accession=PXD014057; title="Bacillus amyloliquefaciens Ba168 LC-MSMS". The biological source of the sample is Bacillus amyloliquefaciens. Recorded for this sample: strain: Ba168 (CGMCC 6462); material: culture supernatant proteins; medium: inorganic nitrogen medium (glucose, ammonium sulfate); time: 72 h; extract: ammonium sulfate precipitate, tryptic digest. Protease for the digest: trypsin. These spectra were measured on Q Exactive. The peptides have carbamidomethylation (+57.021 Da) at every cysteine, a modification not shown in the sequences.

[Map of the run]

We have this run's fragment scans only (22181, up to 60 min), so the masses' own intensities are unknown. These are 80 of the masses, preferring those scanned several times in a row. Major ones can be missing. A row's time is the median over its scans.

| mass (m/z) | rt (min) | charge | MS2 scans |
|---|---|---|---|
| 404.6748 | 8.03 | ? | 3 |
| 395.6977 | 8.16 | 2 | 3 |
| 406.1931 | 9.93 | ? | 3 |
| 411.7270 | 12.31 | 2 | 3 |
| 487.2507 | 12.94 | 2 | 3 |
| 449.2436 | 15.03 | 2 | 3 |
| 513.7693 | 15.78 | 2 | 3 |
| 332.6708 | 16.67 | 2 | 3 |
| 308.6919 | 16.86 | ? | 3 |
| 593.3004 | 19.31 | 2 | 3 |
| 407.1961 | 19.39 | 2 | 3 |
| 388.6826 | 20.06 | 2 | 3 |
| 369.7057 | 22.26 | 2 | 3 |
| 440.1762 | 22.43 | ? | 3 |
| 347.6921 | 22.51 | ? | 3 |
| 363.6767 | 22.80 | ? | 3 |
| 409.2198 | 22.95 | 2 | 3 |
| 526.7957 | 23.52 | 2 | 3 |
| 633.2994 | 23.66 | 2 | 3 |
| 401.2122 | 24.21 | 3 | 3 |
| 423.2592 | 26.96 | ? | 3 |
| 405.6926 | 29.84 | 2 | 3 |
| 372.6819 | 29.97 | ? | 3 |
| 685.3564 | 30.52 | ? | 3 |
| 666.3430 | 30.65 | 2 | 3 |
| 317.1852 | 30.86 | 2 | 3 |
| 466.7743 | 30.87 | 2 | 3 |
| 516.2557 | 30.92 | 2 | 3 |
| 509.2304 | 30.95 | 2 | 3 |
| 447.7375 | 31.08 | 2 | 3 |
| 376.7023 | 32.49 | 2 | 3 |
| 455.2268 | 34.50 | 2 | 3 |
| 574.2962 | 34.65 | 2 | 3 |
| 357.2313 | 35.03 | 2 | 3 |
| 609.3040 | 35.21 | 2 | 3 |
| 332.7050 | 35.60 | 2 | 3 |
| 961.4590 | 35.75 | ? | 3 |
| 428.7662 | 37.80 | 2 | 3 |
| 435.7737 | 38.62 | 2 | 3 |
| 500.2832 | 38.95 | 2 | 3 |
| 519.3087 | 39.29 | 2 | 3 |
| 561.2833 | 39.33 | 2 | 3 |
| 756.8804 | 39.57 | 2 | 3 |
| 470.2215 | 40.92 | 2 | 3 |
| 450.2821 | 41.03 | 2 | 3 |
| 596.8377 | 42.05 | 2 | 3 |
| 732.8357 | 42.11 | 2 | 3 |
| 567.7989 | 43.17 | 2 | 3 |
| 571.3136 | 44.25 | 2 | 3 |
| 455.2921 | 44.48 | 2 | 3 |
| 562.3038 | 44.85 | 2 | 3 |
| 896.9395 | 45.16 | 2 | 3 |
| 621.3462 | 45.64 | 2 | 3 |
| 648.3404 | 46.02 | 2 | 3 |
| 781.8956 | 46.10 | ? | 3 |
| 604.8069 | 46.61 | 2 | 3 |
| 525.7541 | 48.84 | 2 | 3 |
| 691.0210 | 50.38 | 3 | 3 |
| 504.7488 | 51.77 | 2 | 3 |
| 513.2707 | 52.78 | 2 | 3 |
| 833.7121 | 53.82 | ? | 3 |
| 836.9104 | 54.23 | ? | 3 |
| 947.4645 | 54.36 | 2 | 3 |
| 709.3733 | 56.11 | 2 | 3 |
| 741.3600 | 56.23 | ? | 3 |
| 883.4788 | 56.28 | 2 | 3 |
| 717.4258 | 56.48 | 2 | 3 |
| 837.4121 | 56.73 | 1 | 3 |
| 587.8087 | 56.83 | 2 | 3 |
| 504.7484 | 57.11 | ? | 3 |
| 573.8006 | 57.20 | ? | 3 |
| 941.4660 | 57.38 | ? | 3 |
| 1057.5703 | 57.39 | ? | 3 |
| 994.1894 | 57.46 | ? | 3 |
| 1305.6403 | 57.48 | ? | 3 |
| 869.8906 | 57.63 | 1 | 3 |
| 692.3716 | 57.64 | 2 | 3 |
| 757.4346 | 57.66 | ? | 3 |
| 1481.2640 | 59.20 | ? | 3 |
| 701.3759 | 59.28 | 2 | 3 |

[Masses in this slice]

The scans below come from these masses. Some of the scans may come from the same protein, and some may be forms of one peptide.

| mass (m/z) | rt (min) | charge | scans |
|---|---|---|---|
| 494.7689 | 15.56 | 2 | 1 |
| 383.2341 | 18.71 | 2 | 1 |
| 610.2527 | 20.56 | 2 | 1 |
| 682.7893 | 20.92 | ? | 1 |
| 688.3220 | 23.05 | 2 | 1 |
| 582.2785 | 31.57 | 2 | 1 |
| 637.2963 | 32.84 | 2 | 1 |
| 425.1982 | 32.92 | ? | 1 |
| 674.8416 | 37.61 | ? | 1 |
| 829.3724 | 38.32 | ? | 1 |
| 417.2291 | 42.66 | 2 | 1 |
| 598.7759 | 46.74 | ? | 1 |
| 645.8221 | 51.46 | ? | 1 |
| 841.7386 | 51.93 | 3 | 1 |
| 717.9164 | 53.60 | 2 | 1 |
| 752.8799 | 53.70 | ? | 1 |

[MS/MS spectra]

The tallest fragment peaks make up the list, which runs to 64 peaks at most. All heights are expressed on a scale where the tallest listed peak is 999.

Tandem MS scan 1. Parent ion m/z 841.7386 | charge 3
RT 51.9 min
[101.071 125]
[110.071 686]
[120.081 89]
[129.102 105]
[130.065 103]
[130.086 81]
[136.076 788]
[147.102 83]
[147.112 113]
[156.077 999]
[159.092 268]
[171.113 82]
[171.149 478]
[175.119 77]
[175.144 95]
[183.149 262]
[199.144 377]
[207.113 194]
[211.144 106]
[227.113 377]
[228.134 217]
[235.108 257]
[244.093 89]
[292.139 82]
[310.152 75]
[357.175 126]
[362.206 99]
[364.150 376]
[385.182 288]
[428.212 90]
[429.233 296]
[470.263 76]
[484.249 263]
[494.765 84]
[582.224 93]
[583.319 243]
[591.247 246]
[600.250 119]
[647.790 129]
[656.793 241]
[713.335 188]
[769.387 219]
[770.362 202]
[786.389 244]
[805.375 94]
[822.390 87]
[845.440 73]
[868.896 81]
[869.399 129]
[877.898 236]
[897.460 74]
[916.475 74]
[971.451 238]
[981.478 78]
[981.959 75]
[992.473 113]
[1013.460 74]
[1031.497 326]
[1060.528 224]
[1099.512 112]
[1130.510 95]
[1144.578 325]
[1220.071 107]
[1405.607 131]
Sequences that fit: unassigned

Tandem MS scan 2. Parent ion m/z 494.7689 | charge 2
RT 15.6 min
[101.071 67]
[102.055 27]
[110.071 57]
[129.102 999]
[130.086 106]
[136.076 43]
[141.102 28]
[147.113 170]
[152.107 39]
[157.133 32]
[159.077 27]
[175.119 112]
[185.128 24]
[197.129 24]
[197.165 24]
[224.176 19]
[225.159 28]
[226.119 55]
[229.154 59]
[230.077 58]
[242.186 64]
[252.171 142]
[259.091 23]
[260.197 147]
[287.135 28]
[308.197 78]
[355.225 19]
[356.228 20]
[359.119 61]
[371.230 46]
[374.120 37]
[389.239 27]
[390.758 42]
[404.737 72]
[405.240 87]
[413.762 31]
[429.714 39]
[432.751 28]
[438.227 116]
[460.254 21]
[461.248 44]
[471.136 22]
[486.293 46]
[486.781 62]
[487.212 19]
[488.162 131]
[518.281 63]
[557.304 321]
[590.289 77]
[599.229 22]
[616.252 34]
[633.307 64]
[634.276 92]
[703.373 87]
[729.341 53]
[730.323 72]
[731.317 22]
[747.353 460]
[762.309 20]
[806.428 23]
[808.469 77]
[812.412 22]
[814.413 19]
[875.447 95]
Sequences that fit:
- LKNDEELK (near certain)
What each peak is:
129.102	y1-H2O
747.353	y6
147.113	y1
260.197	y2
488.162	internal NDEE
438.227	y7(2+)
130.086	y1-NH3
875.447	y7
730.323	y6-NH3
633.307	y5
242.186	b2
518.281	y4
359.119	internal NDE
729.341	b6
371.230	y3-H2O
429.714	y7-NH3(2+)
374.120	internal DEE
225.159	b2-NH3
102.055	immonium E
389.239	y3
356.228	b3
487.212	internal KNDE
224.176	b2-H2O

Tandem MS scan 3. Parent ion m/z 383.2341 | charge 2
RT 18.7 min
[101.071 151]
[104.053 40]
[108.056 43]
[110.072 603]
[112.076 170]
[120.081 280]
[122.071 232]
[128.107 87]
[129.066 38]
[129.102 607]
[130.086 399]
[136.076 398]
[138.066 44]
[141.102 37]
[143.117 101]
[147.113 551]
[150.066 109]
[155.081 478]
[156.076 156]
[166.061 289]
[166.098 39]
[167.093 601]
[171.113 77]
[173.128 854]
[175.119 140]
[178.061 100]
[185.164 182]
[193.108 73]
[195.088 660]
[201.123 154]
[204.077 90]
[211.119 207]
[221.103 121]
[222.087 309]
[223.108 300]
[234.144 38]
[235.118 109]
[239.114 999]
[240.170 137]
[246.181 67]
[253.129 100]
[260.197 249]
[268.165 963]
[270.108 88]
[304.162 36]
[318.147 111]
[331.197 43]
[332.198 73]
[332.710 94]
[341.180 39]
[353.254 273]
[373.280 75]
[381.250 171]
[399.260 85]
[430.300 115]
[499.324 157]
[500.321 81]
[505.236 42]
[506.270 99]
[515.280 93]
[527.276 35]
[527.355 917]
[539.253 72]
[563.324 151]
Sequences that fit:
- THPGLLK (near certain)
What each peak is:
239.114	b2
268.165	internal PGL
527.355	y5
129.102	y1-H2O
110.072	immonium H
147.113	y1
130.086	y1-NH3
260.197	y2
211.119	a2
381.250	internal PGLL
221.103	b2-H2O
430.300	y4
506.270	b5
332.710	y6(2+)
373.280	y3

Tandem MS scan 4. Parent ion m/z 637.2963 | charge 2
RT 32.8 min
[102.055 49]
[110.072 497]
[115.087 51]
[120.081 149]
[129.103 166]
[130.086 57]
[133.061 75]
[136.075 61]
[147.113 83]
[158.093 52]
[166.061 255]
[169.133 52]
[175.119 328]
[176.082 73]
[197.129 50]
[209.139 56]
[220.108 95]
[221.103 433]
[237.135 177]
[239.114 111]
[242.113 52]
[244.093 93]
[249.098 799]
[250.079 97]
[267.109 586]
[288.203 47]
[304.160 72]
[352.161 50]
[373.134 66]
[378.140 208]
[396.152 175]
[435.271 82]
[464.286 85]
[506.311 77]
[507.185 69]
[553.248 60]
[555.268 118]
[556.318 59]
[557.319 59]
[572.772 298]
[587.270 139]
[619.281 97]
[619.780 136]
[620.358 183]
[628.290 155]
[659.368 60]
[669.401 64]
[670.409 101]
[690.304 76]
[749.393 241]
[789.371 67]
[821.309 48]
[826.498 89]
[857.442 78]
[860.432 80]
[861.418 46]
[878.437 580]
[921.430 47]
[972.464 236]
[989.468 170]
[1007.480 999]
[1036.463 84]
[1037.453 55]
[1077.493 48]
Sequences that fit:
- EHEEENAFLR (near certain)
What each peak is:
1007.480	y8
249.098	b2-H2O
267.109	b2
878.437	y7
110.072	immonium H
175.119	y1
572.772	y9(2+)
749.393	y6
378.140	b3-H2O
620.358	y5
396.152	b3
989.468	y8-H2O
628.290	p-H2O(2+)
120.081	immonium F
239.114	a2
244.093	internal EN
435.271	y3
860.432	y7-H2O
506.311	y4
507.185	b4-H2O
373.134	internal EEN
158.093	y1-NH3
102.055	a1
821.309	b7-H2O
288.203	y2
861.418	y7-NH3

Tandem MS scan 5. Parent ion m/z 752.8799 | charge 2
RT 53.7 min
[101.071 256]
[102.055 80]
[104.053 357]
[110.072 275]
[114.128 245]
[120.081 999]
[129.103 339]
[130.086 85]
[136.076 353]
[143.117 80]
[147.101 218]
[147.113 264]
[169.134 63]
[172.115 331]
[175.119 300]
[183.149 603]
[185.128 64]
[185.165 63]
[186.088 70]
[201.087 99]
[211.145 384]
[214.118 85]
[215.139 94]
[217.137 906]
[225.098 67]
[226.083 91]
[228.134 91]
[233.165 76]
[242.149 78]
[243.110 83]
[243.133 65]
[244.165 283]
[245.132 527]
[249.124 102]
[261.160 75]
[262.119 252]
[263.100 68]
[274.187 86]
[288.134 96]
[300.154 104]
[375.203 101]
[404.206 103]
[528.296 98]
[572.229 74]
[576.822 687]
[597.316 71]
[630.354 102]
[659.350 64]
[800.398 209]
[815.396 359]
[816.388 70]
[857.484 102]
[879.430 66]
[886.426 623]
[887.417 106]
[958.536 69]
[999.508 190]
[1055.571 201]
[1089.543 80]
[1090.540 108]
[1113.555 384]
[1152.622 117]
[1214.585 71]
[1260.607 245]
Sequences that fit:
- MLFNLAEQNEAPK (near certain)
What each peak is:
120.081	immonium F
217.137	a2
886.426	y8
245.132	b2
1113.555	y10
815.396	y7
104.053	immonium M
129.103	y1-H2O
244.165	y2
147.113	y1
101.071	immonium Q
999.508	y9
375.203	internal LFN
130.086	y1-NH3
102.055	immonium E

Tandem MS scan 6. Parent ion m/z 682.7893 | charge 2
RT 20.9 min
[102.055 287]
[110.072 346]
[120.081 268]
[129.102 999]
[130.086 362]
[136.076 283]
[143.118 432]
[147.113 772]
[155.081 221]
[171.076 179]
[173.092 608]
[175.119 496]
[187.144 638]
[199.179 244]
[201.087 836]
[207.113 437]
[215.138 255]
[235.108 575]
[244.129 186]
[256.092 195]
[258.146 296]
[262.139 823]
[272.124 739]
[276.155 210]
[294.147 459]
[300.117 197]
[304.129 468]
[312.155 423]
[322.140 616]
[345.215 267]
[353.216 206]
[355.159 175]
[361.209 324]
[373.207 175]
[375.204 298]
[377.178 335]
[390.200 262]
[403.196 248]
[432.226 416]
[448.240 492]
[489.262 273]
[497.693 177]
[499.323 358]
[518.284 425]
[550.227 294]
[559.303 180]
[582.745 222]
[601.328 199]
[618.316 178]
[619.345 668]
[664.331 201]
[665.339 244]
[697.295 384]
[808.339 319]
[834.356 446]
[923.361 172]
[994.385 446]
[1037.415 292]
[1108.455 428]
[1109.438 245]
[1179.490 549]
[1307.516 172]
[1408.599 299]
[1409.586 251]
Sequences that fit:
- AEAVCHFCNEK (near certain)
What each peak is:
129.102	y1-H2O
201.087	b2
147.113	y1
272.124	b3
173.092	a2
994.385	y7
834.356	y6
697.295	y5
130.086	y1-NH3
110.072	immonium H
258.146	y2-H2O
550.227	y4
102.055	immonium E
120.081	immonium F
390.200	y3
582.745	y9(2+)
276.155	y2
244.129	a3
497.693	y7(2+)

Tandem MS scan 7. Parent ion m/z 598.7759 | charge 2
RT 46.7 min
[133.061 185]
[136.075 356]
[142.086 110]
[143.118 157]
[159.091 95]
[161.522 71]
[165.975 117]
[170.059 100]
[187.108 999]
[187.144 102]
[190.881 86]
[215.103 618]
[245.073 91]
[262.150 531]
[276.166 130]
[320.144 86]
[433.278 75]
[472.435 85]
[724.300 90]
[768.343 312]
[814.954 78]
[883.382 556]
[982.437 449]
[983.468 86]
Sequences that fit:
- DVVDEVYDSR (very likely)
What each peak is:
187.108	a2
215.103	b2
883.382	y7
262.150	y2
982.437	y8
136.075	immonium Y
768.343	y6

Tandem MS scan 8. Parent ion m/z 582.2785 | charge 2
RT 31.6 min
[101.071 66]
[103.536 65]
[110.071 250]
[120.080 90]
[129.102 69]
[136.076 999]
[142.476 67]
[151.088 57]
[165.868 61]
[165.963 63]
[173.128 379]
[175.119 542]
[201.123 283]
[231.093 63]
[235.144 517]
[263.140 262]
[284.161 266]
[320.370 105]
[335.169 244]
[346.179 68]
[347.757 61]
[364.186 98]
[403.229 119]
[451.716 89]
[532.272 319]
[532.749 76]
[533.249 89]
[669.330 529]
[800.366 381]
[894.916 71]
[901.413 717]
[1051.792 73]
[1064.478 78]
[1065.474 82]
Sequences that fit:
- VYTMHEIDR (near certain)
What each peak is:
136.076	immonium Y
901.413	y7
175.119	y1
669.330	y5
235.144	a2
800.366	y6
532.272	y4
263.140	b2
110.071	immonium H
335.169	y5(2+)
403.229	y3
364.186	b3
533.249	y8(2+)+i
1065.474	y8+i
1064.478	y8
532.749	y8(2+)
346.179	b3-H2O

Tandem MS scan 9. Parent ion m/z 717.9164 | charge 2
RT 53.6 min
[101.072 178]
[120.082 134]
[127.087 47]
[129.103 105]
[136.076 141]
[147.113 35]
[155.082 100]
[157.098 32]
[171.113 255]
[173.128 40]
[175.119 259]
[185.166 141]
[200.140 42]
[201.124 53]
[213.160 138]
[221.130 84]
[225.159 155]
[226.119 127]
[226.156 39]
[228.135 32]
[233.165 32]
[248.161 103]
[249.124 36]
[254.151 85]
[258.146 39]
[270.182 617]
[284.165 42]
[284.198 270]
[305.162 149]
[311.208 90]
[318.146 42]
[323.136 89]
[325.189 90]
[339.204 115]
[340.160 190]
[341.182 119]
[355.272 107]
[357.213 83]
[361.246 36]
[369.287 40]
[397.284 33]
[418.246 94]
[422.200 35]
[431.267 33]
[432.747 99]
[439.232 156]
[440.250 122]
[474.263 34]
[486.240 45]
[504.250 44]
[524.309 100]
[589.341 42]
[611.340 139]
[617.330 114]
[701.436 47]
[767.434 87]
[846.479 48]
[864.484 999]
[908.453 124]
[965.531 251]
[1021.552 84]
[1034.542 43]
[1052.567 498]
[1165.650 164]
Sequences that fit:
- LGVISTPGVSYLTK (near certain)
What each peak is:
864.484	y8
270.182	b3
1052.567	y10
171.113	b2
965.531	y9
1165.650	y11
136.076	immonium Y
185.166	internal VI-CO
611.340	y5
213.160	internal VI
341.182	internal PGVS
617.330	internal PGVSYL
129.103	y1-H2O
248.161	y2
524.309	y4
155.082	internal PG
432.747	y8(2+)
767.434	y7
254.151	internal PGV
357.213	internal GVIS
201.124	internal IS
846.479	y8-H2O
127.087	internal PG-CO
504.250	internal PGVSY
173.128	internal IS-CO
361.246	y3
147.113	y1
474.263	y9-H2O(2+)
157.098	internal GV

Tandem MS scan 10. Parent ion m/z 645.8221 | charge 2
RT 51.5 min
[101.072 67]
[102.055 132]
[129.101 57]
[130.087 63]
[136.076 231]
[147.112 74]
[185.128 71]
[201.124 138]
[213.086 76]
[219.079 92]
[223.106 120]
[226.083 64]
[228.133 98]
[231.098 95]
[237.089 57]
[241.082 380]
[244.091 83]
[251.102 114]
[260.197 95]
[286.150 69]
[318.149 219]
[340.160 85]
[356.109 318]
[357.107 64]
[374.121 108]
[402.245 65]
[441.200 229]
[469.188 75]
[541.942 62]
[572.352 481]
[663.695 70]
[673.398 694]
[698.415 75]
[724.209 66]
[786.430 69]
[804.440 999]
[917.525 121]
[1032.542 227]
Sequences that fit:
- EEDIMTGIVQR (near certain)
What each peak is:
804.440	y7
673.398	y6
572.352	y5
241.082	b2-H2O
356.109	b3-H2O
1032.542	y9
102.055	a1
917.525	y8
374.121	b3
228.133	internal VQ
231.098	a2
469.188	b4-H2O
786.430	y7-H2O
286.150	y2-NH3
101.072	immonium Q
402.245	y3

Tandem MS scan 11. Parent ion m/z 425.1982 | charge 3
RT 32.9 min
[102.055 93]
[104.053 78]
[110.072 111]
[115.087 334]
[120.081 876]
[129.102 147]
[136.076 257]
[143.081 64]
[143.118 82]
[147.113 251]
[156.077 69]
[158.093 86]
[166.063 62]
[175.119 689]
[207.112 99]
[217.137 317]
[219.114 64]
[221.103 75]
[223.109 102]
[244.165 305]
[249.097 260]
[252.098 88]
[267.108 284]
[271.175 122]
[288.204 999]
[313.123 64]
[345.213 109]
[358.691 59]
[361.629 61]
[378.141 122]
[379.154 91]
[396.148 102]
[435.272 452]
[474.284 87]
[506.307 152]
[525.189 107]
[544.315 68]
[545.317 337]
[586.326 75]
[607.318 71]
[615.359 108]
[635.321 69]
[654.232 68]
Same neutral mass as scan 4, in a different charge state and at about the same time. Recurring here: scan 4's b2, b3, y1, y2, y3 and y4.
Sequences that fit:
- EHEEENAFLR (near certain)
What each peak is:
288.204	y2
120.081	immonium F
175.119	y1
435.272	y3
267.108	b2
249.097	b2-H2O
506.307	y4
271.175	y2-NH3
378.141	b3-H2O
110.072	immonium H
525.189	b4
396.148	b3
102.055	a1
158.093	y1-NH3
654.232	b5
219.114	internal AF

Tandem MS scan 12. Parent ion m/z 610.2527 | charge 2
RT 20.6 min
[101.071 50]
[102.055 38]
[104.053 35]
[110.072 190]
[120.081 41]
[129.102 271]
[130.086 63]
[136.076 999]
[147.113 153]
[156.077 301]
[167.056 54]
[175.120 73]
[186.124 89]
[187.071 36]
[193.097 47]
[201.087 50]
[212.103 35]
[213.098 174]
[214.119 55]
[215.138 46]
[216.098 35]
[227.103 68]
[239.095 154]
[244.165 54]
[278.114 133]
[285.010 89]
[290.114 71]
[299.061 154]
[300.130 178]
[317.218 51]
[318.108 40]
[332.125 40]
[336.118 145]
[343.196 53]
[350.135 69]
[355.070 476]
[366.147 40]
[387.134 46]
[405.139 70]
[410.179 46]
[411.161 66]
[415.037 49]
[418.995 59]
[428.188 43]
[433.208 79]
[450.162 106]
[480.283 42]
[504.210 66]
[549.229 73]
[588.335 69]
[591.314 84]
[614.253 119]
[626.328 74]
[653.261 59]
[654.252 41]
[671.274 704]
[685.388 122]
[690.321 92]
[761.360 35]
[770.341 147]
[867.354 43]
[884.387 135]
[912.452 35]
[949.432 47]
Sequences that fit:
- DGYNVGGEQSGH (near certain)
What each peak is:
136.076	immonium Y
671.274	y7
156.077	y1
110.072	immonium H
300.130	y3
213.098	y2
770.341	y8
336.118	b3
884.387	y9
278.114	internal YN
614.253	y6
450.162	b4
186.124	internal NV-CO
549.229	b5
411.161	y4-NH3
653.261	y7-H2O
214.119	internal NV
101.071	immonium Q
410.179	y4-H2O
428.188	y4
867.354	y9-NH3
654.252	y7-NH3
318.108	b3-H2O
102.055	immonium E
187.071	internal GE
216.098	internal QS

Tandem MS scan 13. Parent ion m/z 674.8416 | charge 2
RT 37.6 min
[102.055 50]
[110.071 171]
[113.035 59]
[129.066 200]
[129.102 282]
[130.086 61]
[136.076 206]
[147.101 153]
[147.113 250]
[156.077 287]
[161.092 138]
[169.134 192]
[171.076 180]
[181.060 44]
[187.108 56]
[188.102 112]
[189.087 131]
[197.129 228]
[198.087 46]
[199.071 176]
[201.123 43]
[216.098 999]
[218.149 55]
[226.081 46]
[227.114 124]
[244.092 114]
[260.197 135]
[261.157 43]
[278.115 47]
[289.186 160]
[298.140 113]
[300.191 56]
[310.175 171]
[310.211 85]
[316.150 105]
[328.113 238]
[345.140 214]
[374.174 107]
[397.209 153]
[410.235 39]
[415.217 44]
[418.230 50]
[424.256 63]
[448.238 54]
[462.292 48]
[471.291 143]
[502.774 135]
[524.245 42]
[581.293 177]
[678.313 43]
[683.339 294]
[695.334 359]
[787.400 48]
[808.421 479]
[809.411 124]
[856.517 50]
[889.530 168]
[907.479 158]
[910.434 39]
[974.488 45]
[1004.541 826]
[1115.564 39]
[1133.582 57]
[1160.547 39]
Sequences that fit:
- TNEIKEENMLK (very likely)
What each peak is:
216.098	b2
1004.541	y8
129.102	y1-H2O
147.113	y1
328.113	b3-NH3
345.140	b3
199.071	b2-NH3
502.774	y8(2+)
260.197	y2
188.102	a2
130.086	y1-NH3
1133.582	y9
102.055	immonium E
198.087	b2-H2O
1115.564	y9-H2O

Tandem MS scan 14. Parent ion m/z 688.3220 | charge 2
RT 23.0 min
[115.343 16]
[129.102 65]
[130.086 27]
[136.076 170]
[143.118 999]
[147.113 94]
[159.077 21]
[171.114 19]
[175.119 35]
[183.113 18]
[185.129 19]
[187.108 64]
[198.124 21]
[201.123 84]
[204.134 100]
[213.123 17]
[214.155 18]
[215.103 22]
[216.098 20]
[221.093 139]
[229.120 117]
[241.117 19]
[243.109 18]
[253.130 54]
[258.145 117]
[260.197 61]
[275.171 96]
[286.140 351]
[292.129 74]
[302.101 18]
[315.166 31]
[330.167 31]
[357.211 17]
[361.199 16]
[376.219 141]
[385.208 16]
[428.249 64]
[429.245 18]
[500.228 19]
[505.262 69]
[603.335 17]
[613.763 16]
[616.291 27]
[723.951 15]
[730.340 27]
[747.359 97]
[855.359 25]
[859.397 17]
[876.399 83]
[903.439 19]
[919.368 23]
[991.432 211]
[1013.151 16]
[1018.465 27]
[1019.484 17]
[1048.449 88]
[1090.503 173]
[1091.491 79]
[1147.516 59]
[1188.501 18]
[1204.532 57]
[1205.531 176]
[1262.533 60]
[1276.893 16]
Sequences that fit: no reliable match

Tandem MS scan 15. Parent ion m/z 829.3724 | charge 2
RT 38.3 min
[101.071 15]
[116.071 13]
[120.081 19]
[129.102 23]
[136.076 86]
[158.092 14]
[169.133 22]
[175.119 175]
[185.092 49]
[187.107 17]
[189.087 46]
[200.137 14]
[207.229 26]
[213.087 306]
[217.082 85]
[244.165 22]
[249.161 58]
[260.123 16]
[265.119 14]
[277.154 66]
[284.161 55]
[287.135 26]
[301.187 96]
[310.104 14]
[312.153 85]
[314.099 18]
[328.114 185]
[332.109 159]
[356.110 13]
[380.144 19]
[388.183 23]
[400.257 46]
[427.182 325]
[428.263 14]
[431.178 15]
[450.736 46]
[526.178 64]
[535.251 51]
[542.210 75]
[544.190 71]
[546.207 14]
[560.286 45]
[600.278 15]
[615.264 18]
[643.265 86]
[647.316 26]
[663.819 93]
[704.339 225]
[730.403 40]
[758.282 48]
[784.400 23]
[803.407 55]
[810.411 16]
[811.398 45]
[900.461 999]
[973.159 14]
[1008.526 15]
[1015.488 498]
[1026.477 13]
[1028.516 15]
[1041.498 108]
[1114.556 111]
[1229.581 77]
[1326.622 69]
Sequences that fit:
- TDDPDVDPVGSCVGPK (near certain)
What each peak is:
900.461	y9
1015.488	y10
427.182	internal DPDV
213.087	internal DP
704.339	y7
328.114	internal DDP
332.109	b3
1114.556	y11
301.187	y3
663.819	y13(2+)
312.153	internal PDV
217.082	b2
1229.581	y12
544.190	b5
526.178	b5-H2O
284.161	y3-NH3
803.407	y8
185.092	internal DP-CO
758.282	b7
400.257	y4
189.087	a2
450.736	y9(2+)
560.286	y5
647.316	y6
129.102	y1-H2O
244.165	y2
314.099	b3-H2O
600.278	internal PVGSCV

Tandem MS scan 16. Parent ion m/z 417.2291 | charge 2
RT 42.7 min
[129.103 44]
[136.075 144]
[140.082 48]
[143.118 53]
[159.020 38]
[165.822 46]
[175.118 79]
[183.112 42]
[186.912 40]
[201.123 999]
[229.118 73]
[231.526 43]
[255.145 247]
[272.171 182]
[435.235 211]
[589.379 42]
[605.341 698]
Sequences that fit:
- DIGIYPR (toss-up)
- DLGIYPR (toss-up)
The I/L forms fit the peaks equally well.
What each peak is for the leading candidate:
201.123	a2
605.341	y5
255.145	y2-NH3
435.235	y3
272.171	y2
136.075	immonium Y
175.118	y1
229.118	b2

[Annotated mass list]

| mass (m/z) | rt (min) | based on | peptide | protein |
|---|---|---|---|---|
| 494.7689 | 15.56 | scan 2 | LKNDEELK | rocF |
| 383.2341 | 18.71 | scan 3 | THPGLLK | nusA |
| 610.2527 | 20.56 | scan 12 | DGYNVGGEQSGH | glmM |
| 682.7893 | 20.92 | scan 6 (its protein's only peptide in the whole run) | AEAVCHFCNEK | hslO (rests on one peptide) |
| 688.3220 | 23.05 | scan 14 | unlabelled | - |
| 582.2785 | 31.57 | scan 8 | VYTMHEIDR | rocF |
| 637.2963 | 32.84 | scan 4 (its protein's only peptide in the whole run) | EHEEENAFLR | Iron-sulfur cluster assembly accessory protein (A0A9Q3QHX2) (rests on one peptide) |
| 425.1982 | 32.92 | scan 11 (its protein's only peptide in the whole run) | EHEEENAFLR | Iron-sulfur cluster assembly accessory protein (A0A9Q3QHX2) (rests on one peptide) |
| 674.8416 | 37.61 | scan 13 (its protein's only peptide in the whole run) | TNEIKEENMLK | hsp (rests on one peptide) |
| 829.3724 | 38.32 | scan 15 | TDDPDVDPVGSCVGPK | nusA |
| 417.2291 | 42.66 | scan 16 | DIGIYPR (I or L uncertain) | nusA |
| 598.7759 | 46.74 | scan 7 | DVVDEVYDSR | nusA |
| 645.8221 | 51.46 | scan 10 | EEDIMTGIVQR | nusA |
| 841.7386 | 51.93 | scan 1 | unlabelled | - |
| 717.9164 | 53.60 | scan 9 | LGVISTPGVSYLTK | glmM |
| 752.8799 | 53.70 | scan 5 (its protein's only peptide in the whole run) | MLFNLAEQNEAPK | Amino acid permease (A0AAP7N559) (rests on one peptide) |

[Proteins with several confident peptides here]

- Scans 2 and 8: 2 peptides of Arginase (rocF, A3KLB0). These scans cover residues 57-64 and 190-198 of its 296 residues.
- Scans 3, 7, 10, 15 and 16: 5 peptides of Transcription termination/antitermination protein NusA (nusA, A0AAP7NAJ1). These scans cover residues 63-72, 134-144, 199-205, 239-254 and 345-351 of its 373 residues.
- Scans 9 and 12: 2 peptides of Phosphoglucosamine mutase (glmM, A0AAP4DKE0). These scans cover residues 74-87 and 318-329 of its 448 residues.